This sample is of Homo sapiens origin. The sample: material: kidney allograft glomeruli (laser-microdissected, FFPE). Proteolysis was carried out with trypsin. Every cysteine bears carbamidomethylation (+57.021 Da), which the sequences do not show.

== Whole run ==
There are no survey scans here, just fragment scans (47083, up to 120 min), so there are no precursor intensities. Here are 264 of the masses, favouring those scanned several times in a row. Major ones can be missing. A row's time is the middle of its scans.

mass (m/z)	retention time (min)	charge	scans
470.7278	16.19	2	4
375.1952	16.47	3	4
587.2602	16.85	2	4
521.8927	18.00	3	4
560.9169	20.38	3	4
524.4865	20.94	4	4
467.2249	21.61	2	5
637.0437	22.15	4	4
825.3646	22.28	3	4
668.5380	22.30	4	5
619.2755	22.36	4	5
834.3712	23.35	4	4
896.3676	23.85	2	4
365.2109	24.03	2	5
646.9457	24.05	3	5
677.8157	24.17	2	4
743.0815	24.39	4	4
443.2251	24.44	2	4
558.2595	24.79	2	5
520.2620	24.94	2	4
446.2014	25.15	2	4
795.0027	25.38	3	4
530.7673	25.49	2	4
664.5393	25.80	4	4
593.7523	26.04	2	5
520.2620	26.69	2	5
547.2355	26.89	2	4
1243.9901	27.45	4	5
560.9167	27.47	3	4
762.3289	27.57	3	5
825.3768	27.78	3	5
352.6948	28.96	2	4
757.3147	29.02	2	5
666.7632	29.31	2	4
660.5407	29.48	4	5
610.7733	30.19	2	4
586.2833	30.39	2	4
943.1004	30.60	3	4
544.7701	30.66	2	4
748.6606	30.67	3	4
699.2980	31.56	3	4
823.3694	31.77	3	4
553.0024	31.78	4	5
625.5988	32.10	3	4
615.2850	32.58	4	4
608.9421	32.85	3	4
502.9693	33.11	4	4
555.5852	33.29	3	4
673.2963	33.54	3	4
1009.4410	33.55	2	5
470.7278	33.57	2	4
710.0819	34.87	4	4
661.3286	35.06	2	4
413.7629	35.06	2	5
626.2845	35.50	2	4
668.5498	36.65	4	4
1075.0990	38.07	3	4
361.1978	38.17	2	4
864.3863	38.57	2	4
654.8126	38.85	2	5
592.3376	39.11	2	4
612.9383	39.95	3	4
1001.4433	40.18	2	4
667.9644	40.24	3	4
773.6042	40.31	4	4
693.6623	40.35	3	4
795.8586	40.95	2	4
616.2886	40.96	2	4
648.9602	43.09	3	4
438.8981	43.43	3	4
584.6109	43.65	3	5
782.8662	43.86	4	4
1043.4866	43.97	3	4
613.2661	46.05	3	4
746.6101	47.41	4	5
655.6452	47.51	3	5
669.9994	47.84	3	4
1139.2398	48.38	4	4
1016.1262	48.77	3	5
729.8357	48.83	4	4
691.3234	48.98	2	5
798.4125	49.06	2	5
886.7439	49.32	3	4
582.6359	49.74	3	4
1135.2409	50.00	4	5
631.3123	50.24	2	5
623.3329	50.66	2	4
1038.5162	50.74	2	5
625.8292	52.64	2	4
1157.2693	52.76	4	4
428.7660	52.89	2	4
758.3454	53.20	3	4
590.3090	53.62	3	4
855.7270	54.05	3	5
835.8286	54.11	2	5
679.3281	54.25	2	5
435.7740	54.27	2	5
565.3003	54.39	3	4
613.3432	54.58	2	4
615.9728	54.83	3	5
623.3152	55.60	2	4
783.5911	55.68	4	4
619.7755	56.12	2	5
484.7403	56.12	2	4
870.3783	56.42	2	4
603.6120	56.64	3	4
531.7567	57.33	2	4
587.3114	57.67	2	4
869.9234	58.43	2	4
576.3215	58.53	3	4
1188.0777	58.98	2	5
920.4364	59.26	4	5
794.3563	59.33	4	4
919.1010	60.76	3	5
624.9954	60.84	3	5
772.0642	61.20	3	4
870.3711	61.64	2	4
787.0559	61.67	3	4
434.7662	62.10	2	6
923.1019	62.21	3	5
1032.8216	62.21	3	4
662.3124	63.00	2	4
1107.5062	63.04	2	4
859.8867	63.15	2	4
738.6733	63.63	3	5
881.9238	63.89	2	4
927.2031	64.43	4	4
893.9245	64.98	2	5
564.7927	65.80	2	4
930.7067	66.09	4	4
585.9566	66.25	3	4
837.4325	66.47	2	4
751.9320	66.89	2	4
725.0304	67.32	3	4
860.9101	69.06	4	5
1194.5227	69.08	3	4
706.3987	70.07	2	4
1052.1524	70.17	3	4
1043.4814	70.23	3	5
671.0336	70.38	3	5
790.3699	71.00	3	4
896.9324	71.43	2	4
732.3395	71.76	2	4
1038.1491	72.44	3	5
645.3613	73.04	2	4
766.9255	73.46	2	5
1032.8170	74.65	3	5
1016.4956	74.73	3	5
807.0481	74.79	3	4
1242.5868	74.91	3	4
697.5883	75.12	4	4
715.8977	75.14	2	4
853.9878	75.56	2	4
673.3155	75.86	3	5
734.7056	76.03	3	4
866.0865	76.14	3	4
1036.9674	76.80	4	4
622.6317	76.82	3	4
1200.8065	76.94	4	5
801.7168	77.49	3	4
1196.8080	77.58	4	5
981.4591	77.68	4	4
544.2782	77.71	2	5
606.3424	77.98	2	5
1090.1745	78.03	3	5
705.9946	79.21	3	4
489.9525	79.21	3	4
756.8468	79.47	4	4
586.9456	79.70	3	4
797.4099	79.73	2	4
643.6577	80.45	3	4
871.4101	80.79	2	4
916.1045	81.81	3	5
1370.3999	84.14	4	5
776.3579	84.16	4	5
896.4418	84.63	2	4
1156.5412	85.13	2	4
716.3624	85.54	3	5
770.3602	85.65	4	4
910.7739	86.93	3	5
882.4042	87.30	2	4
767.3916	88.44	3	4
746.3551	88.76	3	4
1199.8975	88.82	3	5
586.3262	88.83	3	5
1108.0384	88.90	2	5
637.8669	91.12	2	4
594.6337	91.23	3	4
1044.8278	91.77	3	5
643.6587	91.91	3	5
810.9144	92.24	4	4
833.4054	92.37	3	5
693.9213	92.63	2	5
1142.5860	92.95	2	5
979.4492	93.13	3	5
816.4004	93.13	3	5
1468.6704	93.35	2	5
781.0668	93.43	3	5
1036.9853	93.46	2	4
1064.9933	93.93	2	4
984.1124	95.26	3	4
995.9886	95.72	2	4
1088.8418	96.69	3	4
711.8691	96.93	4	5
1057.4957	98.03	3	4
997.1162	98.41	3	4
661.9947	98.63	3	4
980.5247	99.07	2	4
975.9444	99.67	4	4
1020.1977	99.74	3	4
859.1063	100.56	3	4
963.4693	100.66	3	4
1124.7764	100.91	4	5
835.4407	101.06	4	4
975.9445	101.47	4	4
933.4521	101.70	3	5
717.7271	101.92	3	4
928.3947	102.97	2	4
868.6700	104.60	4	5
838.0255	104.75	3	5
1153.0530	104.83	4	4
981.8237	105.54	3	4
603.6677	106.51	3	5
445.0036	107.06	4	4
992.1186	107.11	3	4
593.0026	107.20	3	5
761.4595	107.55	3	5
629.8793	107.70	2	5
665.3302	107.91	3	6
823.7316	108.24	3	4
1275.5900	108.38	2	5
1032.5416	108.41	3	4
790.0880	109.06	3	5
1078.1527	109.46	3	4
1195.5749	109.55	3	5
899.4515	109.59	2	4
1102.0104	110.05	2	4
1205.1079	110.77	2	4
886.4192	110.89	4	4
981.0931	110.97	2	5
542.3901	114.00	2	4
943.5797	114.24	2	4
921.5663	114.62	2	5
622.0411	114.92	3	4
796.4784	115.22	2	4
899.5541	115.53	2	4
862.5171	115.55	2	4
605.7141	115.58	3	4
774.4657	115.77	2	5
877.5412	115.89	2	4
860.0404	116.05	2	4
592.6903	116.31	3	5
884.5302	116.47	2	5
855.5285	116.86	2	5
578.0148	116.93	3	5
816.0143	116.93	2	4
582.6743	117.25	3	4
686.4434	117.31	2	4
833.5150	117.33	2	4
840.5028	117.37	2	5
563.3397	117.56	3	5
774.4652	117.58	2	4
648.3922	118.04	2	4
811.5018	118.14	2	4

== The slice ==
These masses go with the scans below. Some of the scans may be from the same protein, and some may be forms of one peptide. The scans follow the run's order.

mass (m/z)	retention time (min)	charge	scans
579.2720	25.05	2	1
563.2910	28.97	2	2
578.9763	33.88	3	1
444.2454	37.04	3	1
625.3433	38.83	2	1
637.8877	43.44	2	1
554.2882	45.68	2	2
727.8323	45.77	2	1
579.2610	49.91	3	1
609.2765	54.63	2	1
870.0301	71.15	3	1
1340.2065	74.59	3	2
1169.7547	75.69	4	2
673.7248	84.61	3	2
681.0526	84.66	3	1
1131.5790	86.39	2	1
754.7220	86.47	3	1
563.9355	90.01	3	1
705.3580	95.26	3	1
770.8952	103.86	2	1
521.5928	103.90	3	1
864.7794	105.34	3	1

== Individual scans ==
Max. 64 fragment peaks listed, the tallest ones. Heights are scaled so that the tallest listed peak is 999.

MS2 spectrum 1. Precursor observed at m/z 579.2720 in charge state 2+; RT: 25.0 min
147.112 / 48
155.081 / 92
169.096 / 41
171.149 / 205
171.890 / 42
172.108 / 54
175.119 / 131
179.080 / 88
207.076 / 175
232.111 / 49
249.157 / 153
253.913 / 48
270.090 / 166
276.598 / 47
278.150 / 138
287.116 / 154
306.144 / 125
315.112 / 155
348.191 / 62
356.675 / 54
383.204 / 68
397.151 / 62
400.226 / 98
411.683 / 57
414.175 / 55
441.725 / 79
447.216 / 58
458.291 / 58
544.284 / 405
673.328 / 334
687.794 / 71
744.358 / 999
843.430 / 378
Annotation:
y1	175.119
y3	400.226
y5	544.284
y6	673.328
y7	744.358
y8	843.430
b1	155.081
b2	315.112
b3	414.175
y3-NH3	383.204
b3-NH3	397.151
a2	287.116
Best match: (+26)-QCVAEGSPQR
Certainty: 90%

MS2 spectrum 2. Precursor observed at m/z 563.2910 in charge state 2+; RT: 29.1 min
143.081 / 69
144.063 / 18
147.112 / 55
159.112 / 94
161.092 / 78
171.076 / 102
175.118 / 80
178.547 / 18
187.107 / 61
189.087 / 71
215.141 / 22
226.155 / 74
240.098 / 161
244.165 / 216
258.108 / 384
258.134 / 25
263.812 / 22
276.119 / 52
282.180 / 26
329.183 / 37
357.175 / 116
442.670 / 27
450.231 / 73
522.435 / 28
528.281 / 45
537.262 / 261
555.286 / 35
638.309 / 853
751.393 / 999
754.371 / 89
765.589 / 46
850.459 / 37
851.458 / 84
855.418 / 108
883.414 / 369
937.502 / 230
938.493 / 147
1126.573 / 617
Annotation:
y1	175.118
y4	450.231
y5	537.262
y6	638.309
y7	751.393
y8	850.459
y9	937.502
b2	189.087
b3	276.119
b2-H2O	171.076
b3-H2O	258.108
b4-H2O	357.175
a2	161.092
internal SV-CO	159.112
internal SV	187.107
internal IT	215.141
Best match: STSVITSSSTR
Certainty: 99%

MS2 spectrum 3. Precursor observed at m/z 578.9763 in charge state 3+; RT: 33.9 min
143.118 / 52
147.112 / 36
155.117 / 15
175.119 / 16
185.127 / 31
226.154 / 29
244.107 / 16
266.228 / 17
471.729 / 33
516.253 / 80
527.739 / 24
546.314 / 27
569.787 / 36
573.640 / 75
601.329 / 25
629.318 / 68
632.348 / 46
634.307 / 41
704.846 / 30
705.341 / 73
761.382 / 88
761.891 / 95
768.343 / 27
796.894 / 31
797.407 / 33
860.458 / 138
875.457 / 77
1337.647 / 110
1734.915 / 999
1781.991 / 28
Annotation:
y1	175.119
y5	632.348
y6	761.382
y7	860.458
y9++	569.787
y12	1337.647
y13++	704.846
y15++	796.894
b9	875.457
b3-H2O++	155.117
b5-H2O++	226.154
parent	1734.915
Best match: K(me)ALAAAGYDVEK(me)NNSR
Certainty: 90%

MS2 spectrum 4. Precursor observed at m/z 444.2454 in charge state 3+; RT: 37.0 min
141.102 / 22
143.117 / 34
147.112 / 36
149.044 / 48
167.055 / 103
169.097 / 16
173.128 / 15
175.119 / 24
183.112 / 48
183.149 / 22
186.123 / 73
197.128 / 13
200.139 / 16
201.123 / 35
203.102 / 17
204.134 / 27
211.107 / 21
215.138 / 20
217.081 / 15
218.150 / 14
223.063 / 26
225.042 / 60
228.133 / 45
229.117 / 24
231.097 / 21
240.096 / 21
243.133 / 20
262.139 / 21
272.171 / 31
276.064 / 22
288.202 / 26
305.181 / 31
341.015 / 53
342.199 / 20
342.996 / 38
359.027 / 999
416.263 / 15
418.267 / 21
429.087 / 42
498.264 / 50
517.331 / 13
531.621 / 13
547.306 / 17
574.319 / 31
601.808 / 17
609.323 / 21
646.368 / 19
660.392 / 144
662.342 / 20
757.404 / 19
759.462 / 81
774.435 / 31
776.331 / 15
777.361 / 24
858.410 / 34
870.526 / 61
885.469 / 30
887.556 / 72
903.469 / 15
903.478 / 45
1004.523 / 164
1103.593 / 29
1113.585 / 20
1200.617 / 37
Annotation:
y1	147.112
y2	262.139
y4	517.331
y5	646.368
y6	774.435
y7	903.478
y8	1004.523
y9	1103.593
y10++	609.323
b2	228.133
y6-NH3	757.404
y7-H2O	885.469
y10-NH3	1200.617
b2-NH3	211.107
a2	200.139
Best match: LNVTEQEK(me)IDK
Certainty: 85%

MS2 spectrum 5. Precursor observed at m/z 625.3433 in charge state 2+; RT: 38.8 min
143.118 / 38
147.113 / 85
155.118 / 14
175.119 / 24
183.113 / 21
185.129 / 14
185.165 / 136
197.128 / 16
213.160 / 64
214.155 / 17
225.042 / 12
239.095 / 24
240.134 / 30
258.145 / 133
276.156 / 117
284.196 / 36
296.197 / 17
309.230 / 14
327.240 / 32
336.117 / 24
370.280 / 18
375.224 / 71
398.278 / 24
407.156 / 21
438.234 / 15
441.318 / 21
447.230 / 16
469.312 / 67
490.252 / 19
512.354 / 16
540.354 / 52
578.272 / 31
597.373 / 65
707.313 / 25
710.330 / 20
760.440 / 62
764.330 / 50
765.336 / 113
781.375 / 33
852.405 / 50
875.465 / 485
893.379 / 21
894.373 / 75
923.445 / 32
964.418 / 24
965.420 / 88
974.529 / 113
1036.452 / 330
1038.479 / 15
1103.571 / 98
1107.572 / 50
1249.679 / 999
Relative to scan 3, this peptide measures about 485.24 Da lighter. The peaks in common include that scan's b9. Shifted by that mass: scan 3's y5 to 147.113 (y1 here), y7 to 375.224 (y3 here), y12 to 852.405 (y8 here).
Annotation:
y1	147.113
y2	276.156
y3	375.224
y4	490.252
y6	710.330
y7	781.375
y8	852.405
y9	923.445
y11	1107.572
b2	214.155
b3	327.240
b4	398.278
b5	469.312
b6	540.354
b7	597.373
b8	760.440
b9	875.465
b9++	438.234
b10	974.529
b11	1103.571
y2-H2O	258.145
b2-NH3	197.128
b3-H2O	309.230
a4	370.280
a5	441.318
a6	512.354
parent	1249.679
internal AL	185.129
internal GYD	336.117
internal AGYD	407.156
Best match: K(me)ALAAAGYDVEK
Certainty: 90%

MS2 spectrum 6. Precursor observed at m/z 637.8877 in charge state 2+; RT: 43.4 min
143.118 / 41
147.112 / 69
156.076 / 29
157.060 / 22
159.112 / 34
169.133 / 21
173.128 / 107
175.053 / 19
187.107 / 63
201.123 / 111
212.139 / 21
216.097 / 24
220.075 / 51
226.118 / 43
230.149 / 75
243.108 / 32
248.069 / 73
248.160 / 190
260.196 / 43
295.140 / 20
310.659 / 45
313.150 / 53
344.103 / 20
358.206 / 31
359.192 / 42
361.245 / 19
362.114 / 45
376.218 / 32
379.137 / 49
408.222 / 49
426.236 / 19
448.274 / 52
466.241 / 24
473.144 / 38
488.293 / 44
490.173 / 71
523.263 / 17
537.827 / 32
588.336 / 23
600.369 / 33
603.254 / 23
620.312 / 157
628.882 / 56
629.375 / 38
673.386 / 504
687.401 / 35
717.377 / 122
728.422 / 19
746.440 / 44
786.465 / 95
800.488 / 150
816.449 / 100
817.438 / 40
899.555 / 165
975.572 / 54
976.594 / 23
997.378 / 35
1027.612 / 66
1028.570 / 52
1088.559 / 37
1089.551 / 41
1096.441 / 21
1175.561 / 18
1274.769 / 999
Annotation:
y1	147.112
y2	248.160
y3	376.218
y7	746.440
y9	975.572
y9++	488.293
y10++	537.827
b2	201.123
b7	687.401
b8	800.488
b9	899.555
b10	1027.612
y2-H2O	230.149
y3-H2O	358.206
y3-NH3	359.192
y7-H2O	728.422
a2	173.128
parent-H2O++	628.882
parent-NH3++	629.375
parent	1274.769
Best match: SLVSK(me)GTLVQTK
Certainty: 90%

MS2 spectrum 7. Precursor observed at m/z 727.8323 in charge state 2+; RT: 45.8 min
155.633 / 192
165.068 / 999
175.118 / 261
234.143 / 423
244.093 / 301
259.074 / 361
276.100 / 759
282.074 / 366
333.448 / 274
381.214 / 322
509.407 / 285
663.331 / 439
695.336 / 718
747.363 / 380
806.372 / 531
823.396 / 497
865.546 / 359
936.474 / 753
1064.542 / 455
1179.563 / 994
Annotation:
y2	234.143
y3	381.214
y6	695.336
y7	823.396
y8	936.474
y9	1064.542
y10	1179.563
b2	276.100
y7-NH3	806.372
b2-NH3	259.074
internal QD	244.093
Best match: M(ox)QDQLQAQDFSK
Certainty: 99%

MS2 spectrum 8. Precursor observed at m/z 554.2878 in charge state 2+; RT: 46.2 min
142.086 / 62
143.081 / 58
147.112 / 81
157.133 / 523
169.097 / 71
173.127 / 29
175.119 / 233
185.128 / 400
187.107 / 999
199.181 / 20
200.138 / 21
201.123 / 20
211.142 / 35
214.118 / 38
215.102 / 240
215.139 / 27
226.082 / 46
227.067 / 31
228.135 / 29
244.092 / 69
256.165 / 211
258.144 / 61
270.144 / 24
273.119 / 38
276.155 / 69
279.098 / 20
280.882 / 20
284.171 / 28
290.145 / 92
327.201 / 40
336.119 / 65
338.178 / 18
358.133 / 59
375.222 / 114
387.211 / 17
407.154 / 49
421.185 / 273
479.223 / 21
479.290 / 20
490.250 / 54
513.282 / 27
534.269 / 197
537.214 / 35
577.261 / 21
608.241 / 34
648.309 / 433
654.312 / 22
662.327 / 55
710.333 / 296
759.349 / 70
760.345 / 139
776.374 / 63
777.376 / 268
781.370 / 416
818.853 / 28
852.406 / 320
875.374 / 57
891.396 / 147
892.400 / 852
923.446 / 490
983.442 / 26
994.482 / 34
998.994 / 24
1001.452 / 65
Compared with scan 5, this peptide measures about 142.11 Da lighter. The peaks in common include that scan's y1, y2, y3, y4, y6, y7, y8 and y9. Moved by the same mass: scan 5's b3 to 185.128 (b2 here), b4 to 256.165 (b3 here), b5 to 327.201 (b4 here).
Annotation:
y1	147.112
y2	276.155
y3	375.222
y4	490.250
y6	710.333
y7	781.370
y8	852.406
y9	923.446
b2	185.128
b3	256.165
b4	327.201
y2-H2O	258.144
a2	157.133
internal AAA	214.118
internal GYD	336.119
internal AGYD	407.154
Best match: ALAAAGYDVEK
Certainty: 99%
Further peaks fit a co-eluting peptide: DVDQNLMDR/2 at m/z 553.25, with y1 175.119, b2 215.102, y2 290.145, y3 421.185, y4 534.269, y5 648.309, y6 776.374, y7 891.396

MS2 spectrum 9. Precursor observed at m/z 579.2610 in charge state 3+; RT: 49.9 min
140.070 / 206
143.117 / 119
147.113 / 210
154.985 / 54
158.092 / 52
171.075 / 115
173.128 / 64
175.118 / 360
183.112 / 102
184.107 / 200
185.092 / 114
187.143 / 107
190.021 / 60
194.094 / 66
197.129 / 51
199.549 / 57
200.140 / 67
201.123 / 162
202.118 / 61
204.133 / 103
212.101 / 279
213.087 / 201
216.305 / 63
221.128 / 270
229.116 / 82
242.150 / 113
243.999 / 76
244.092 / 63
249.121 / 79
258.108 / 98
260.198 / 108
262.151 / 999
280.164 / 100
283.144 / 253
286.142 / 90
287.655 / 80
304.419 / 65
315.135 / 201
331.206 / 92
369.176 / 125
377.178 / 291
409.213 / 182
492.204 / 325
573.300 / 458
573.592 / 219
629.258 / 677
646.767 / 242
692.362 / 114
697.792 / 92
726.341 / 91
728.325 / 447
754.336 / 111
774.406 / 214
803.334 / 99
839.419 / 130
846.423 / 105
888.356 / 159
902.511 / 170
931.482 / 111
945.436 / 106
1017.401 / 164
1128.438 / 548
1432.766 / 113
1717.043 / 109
Annotation:
y1	175.118
y2	262.151
y3	377.178
y4	492.204
y5	629.258
y5++	315.135
y6	728.325
y7	888.356
y8	1017.401
y10++	646.767
y1-NH3	158.092
y9-NH3	1128.438
b2-H2O	212.101
b2-NH3	213.087
b5-H2O	573.300
a2	202.118
parent-NH3+++	573.592
internal TF-CO	221.128
internal TF	249.121
internal QE	258.108
Best match: QTITFQECVHDDSR
Certainty: 99%

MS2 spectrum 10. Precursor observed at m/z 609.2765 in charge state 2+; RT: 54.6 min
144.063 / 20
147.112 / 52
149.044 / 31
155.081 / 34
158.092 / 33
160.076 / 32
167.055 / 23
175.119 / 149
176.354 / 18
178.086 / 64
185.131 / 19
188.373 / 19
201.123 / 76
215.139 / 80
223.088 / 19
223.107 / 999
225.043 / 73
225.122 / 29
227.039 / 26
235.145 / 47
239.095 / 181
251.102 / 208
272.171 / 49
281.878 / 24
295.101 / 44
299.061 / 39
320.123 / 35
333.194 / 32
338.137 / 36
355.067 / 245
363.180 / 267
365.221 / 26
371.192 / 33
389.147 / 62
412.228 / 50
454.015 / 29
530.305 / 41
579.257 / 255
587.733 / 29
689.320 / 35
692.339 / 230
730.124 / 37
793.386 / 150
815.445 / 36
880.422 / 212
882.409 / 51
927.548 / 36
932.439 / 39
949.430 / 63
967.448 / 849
Annotation:
y1	175.119
y3	363.180
y5	579.257
y6	692.339
y7	793.386
y8	880.422
y9	967.448
b2	251.102
b3	338.137
y1-NH3	158.092
y9-H2O	949.430
b3-H2O	320.123
a2	223.107
internal TL	215.139
Best match: SYSSTLTDMGR
Certainty: 99%

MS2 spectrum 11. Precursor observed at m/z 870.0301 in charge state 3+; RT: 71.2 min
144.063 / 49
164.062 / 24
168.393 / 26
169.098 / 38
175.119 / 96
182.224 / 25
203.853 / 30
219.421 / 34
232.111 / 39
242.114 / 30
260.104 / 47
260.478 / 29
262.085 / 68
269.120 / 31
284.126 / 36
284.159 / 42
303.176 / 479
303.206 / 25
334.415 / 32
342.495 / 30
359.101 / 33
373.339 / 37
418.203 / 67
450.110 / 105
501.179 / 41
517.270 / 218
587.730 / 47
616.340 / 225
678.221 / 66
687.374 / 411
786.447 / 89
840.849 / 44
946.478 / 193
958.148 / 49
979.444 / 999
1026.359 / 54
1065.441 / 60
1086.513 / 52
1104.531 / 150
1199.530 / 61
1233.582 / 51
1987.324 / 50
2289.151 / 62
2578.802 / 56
Annotation:
y1	175.119
y2	303.176
y3	418.203
y4	517.270
y5	616.340
y6	687.374
y7	786.447
y8	946.478
y10	1104.531
y11	1233.582
b3	450.110
b5	678.221
b8	1026.359
a2	262.085
internal CV-CO	232.111
internal CV	260.104
Best match: CECVEGYQFSDEGTCVAVVDQR
Certainty: 99%

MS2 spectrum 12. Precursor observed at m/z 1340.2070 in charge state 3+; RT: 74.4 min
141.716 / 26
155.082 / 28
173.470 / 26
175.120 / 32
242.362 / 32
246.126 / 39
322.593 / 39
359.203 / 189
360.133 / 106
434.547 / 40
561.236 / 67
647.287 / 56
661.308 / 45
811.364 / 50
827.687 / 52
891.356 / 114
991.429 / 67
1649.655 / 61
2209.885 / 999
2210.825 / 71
Annotation:
y1	175.120
y3	359.203
y5	647.287
y7	891.356
y14	1649.655
y20	2209.885
b3	360.133
internal PG	155.082
Best match: AQCIYTGGSSYTCSCLPGFSGDGQACQDVDECQPSR
Certainty: 60%

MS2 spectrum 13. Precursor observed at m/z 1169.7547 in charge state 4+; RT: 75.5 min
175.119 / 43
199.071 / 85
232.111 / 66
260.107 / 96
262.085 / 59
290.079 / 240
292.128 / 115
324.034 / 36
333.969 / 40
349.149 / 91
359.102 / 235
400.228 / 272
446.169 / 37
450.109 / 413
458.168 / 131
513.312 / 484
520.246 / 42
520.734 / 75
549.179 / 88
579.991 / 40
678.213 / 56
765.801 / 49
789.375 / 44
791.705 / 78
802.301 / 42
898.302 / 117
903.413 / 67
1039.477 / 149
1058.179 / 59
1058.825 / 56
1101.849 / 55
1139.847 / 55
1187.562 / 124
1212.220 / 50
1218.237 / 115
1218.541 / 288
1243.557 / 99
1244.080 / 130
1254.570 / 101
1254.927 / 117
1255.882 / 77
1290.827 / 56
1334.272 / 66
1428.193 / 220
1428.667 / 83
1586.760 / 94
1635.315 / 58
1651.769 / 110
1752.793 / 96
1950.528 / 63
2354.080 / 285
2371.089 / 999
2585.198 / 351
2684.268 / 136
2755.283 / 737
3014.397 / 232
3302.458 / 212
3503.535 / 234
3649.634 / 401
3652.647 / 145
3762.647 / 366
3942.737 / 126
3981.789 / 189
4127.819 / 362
Relative to scan 11, this peptide measures about 2067.92 Da heavier. Shared peaks include that scan's b3, b5 and y1. Shifted by that mass: that scan's y2 to 2371.089 (y19 here), y4 to 2585.198 (y21 here), y5 to 2684.268 (y22 here), y6 to 2755.283 (y23 here), y8 to 3014.397 (y25 here).
Annotation:
y1	175.119
y3	400.228
y4	513.312
y8	1039.477
y8++	520.246
y19	2371.089
y20++	1243.557
y21	2585.198
y22	2684.268
y23	2755.283
y25	3014.397
y27++	1586.760
y27+++	1058.179
y30	3503.535
y35	4127.819
b2	290.079
b3	450.109
b4	549.179
b5	678.213
b7	898.302
y19-NH3	2354.080
y34-NH3	3981.789
a2	262.085
internal CV-CO	232.111
internal CV	260.107
internal YQ	292.128
internal GYQ	349.149
internal CVEG	446.169
Best match: CECVEGYQFSDEGTCVAVVDQRPINYCETGLHNCDIPQR
Certainty: 90%

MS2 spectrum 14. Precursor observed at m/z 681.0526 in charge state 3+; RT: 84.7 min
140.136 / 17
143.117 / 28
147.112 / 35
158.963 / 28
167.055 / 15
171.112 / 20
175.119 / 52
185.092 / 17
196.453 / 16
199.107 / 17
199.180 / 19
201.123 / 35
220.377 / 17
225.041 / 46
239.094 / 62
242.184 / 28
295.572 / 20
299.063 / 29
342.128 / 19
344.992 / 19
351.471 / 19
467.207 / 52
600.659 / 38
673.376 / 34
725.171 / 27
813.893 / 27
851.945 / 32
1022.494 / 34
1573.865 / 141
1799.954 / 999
Annotation: -
Best match: none found

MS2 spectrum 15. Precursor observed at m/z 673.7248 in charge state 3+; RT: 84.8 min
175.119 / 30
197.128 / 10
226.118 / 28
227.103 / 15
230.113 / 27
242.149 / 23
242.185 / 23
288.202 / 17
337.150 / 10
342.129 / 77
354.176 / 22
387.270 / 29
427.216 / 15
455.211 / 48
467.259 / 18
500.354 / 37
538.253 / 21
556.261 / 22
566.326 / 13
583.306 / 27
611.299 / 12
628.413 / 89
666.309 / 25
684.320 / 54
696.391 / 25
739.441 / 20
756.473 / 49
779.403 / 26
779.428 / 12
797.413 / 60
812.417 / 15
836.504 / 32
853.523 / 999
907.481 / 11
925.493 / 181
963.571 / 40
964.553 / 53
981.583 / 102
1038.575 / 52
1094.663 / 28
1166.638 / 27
Annotation:
y1	175.119
y2	288.202
y3	387.270
y4	500.354
y5	628.413
y6	756.473
y7	853.523
y8	981.583
y9	1094.663
b2	242.185
b5	583.306
b6	696.391
b8	925.493
b9	1038.575
b10	1166.638
y6-NH3	739.441
y7-NH3	836.504
y8-NH3	964.553
b7-H2O	779.428
b8-H2O	907.481
internal QP	226.118
internal PE	227.103
internal TQ	230.113
internal QI	242.149
internal PED	342.129
internal QPQ	354.176
internal PEDI	455.211
internal QIQP	467.259
internal PEDIT	556.261
internal PQQLV	566.326
internal PEDITQ	684.320
Best match: LKPEDITQIQPQQLVLR
Certainty: 99%

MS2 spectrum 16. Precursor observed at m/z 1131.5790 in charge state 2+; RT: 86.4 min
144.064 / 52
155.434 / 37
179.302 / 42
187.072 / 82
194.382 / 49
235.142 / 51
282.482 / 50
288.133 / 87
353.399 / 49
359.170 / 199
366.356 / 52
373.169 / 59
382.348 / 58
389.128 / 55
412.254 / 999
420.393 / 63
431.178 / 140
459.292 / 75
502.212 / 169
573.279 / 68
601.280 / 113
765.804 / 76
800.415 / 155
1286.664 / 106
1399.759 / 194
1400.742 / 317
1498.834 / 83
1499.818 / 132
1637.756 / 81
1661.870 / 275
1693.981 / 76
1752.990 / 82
Annotation:
y4	412.254
y8	800.415
y14	1399.759
y16	1661.870
b4	431.178
b5	502.212
b6	601.280
internal DA	187.072
Best match: SDIDAVYVTTNGIIATSEPPAK
Certainty: 90%

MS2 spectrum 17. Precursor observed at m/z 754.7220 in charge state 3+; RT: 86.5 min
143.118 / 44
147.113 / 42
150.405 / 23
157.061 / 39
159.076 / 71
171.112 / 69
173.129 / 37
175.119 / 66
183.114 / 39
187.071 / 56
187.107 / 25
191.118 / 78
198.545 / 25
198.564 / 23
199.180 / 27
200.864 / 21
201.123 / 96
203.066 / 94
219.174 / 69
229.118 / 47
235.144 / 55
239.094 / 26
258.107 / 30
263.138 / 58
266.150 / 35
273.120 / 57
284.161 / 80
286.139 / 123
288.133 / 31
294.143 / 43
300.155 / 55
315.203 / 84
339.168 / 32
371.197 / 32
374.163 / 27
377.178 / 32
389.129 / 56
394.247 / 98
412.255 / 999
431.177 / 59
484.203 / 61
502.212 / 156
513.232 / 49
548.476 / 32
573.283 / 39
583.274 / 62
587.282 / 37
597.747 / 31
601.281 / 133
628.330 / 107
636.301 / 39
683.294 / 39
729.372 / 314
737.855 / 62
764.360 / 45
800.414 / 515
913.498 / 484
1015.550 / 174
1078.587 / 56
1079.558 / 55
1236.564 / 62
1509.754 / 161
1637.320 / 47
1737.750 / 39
Same neutral mass as scan 16, in a different charge state and at about the same time. Recurring here: scan 16's b4, b5, b6, y4 and y8.
Annotation:
y1	147.113
y3	315.203
y4	412.255
y6	628.330
y7	729.372
y8	800.414
y9	913.498
b2	203.066
b4	431.177
b5	502.212
b6	601.281
b12	1236.564
y2-NH3	201.123
y4-H2O	394.247
y21-NH3++	1079.558
b5-H2O	484.203
b6-H2O	583.274
internal AV-CO	143.118
internal DA-CO	159.076
internal AV	171.112
internal DA	187.071
internal DI	229.118
internal VY-CO	235.144
internal VY	263.138
internal PPA	266.150
internal TNG	273.120
internal DAV	286.139
internal IDA	300.155
Best match: SDIDAVYVTTNGIIATSEPPAK
Certainty: 99%

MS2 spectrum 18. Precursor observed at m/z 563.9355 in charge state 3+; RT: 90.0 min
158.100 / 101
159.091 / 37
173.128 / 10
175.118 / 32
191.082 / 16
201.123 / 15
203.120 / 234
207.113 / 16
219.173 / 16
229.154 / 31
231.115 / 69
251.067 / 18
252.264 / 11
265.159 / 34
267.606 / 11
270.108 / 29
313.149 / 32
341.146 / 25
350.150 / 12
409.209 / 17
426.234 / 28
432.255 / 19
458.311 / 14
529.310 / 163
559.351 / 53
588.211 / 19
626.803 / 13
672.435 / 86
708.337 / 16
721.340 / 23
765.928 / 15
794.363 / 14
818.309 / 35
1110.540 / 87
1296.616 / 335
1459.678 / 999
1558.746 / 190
Annotation:
y1	175.118
y4	432.255
y5	529.310
y5++	265.159
y10	1110.540
y11	1296.616
y12	1459.678
y13	1558.746
b2	231.115
b6	818.309
y12-H2O++	721.340
a2	203.120
internal SI-CO	173.128
internal SI	201.123
internal YW	350.150
imm. W	159.091
Best match: MVYWTDITEPSIGR with a sodium ion in place of a proton (+21.982 Da) (unlocalised)
Certainty: 90%

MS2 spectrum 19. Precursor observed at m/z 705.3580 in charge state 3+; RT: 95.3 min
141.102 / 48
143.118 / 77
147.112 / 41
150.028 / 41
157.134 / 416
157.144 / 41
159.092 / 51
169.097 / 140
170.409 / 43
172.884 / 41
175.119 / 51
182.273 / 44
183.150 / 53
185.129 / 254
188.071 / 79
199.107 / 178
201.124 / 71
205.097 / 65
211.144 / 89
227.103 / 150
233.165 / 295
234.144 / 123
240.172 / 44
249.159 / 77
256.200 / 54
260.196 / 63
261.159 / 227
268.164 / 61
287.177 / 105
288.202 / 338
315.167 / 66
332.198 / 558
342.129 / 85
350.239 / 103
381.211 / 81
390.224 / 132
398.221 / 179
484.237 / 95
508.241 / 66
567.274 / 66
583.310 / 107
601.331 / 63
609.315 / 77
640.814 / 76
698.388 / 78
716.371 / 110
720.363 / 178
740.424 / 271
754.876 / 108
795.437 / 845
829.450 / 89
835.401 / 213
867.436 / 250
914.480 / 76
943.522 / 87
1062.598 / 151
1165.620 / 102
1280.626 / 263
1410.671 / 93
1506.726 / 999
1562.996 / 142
Annotation:
y1	147.112
y2	234.144
y3	381.211
y5	583.310
y6	720.363
y7	867.436
y10	1165.620
y11	1280.626
y11++	640.814
y13	1506.726
y14++	835.401
b2	185.129
b3	332.198
a2	157.134
internal PED	342.129
Best match: AIFLYPEDGLQFHTTFSK
Certainty: 99%

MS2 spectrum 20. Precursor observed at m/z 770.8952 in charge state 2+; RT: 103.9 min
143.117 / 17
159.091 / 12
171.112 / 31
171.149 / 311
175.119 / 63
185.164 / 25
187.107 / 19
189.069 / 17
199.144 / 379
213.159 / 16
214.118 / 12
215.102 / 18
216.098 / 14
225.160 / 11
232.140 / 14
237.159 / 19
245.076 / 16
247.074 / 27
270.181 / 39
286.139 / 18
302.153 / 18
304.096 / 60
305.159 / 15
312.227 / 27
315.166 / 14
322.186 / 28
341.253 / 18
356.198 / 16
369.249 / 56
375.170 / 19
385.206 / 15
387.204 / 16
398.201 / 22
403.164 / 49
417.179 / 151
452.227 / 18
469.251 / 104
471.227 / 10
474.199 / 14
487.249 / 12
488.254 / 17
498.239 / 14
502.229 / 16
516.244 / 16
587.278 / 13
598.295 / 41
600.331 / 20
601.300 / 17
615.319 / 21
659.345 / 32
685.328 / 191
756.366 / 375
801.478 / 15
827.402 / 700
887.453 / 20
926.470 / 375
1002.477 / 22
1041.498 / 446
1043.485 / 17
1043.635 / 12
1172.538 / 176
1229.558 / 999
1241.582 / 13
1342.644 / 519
Annotation:
y1	175.119
y2	322.186
y3	469.251
y4	598.295
y5	685.328
y6	756.366
y7	827.402
y8	926.470
y9	1041.498
y10	1172.538
y11	1229.558
y12	1342.644
b2	199.144
b3	312.227
b4	369.249
b6	615.319
y2-NH3	305.159
y3-NH3	452.227
a2	171.149
a4	341.253
internal IG-CO	143.117
internal IG	171.112
internal VI-CO	185.164
internal DV-CO	187.107
internal GM	189.069
internal VI	213.159
internal DV	215.102
internal MD	247.074
internal VIG	270.181
internal DVA	286.139
internal IGM	302.153
internal GMD	304.096
internal GMDV	403.164
internal IGMD	417.179
Best match: VVIGMDVAASEFFR
Certainty: 99%

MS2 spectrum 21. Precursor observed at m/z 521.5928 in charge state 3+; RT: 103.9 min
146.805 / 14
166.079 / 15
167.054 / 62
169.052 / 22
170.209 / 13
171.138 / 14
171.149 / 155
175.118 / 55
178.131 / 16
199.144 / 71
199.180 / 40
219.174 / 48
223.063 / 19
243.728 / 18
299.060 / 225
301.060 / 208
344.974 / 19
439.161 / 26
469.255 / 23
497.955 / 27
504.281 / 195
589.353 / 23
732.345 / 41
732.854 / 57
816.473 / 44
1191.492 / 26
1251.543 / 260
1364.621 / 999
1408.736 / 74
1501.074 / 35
Annotation:
y1	175.118
y3	469.255
y11	1251.543
y12	1364.621
y13++	732.345
b2	199.144
a2	171.149
internal IGMD(na)	439.161
Best match: VVIGMDVAASEFFR plus a sodium ion in place of a proton (+21.982 Da), site not determined
Certainty: 40%

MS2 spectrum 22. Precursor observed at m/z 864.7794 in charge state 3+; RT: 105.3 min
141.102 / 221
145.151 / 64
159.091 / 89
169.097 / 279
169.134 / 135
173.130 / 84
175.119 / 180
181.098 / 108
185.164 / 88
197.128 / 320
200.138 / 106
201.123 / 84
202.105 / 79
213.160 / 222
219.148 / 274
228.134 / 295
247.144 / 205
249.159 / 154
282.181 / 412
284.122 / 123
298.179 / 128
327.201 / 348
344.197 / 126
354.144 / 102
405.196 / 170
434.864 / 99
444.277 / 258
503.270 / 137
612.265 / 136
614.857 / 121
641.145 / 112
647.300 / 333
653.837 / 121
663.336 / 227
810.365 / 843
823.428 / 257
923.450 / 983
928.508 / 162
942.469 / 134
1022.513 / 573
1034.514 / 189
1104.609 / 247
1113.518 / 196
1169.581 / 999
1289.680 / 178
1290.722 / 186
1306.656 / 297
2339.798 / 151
Annotation:
y3	405.196
y5	647.300
y6	810.365
y7	923.450
y8	1022.513
y9	1169.581
b2	169.097
b3	282.181
b8	823.428
b11-H2O	1104.609
b13-H2O	1306.656
a2	141.102
internal LS-CO	173.130
internal VL-CO	185.164
internal LS	201.123
internal VL	213.160
internal VF-CO	219.148
internal VF	247.144
Best match: PALPSTQQLSVDSVFVLYNQEEK
Certainty: 90%

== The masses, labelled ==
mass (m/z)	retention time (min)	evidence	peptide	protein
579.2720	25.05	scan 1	(+26)-QCVAEGSPQR	NID1
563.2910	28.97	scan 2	STSVITSSSTR	NID1
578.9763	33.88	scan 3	K(me)ALAAAGYDVEK(me)NNSR	H1-4 (or a close relative)
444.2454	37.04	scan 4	LNVTEQEK(me)IDK	ENO1
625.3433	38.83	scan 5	K(me)ALAAAGYDVEK	H1-4 (or a close relative)
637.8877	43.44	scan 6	SLVSK(me)GTLVQTK	H1-4 (or a close relative)
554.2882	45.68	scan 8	ALAAAGYDVEK	H1-4 (or a close relative)
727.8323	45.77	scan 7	M(ox)QDQLQAQDFSK	EHD3
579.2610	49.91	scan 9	QTITFQECVHDDSR	NID1
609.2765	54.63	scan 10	SYSSTLTDMGR	SORBS2
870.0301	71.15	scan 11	CECVEGYQFSDEGTCVAVVDQR	NID1
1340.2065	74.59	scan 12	AQCIYTGGSSYTCSCLPGFSGDGQACQDVDECQPSR (uncertain)	NID1, if the peptide is right
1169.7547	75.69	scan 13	CECVEGYQFSDEGTCVAVVDQRPINYCETGLHNCDIPQR	NID1
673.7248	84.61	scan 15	LKPEDITQIQPQQLVLR	ITGB1
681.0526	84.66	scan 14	no label	-
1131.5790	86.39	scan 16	SDIDAVYVTTNGIIATSEPPAK	NID1
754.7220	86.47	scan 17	SDIDAVYVTTNGIIATSEPPAK	NID1
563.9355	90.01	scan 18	MVYWTDITEPSIGR with a sodium ion in place of a proton (+21.982 Da) (unlocalised)	NID1
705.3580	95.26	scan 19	AIFLYPEDGLQFHTTFSK	NID1
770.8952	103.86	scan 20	VVIGMDVAASEFFR	ENO1
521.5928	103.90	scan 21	VVIGMDVAASEFFR, carrying a sodium ion in place of a proton (+21.982 Da) at an undetermined site (only a guess)	ENO1, if the peptide is right
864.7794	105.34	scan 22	PALPSTQQLSVDSVFVLYNQEEK	NID1

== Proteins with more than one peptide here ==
- Scans 1, 2, 9, 11, 13, 16, 17, 18, 19 and 22: 9 peptides of Nidogen-1 (NID1, P14543). These scans cover residues 69-90, 192-209, 424-433, 577-587, 611-647, 736-774 and 991-1004 of its 1247 residues. Scan 12 may belong here too.
- Scans 3, 5, 6 and 8: 4 peptides of Histone H1.4 (H1-4, P10412). These scans cover residues 64-79 and 86-97 of its 219 residues. Each could also come from a close relative.
- Scans 4 and 20: 2 peptides of Alpha-enolase (ENO1, P06733). These scans cover residues 82-92 and 240-253 of its 434 residues. Scan 21 may belong here too.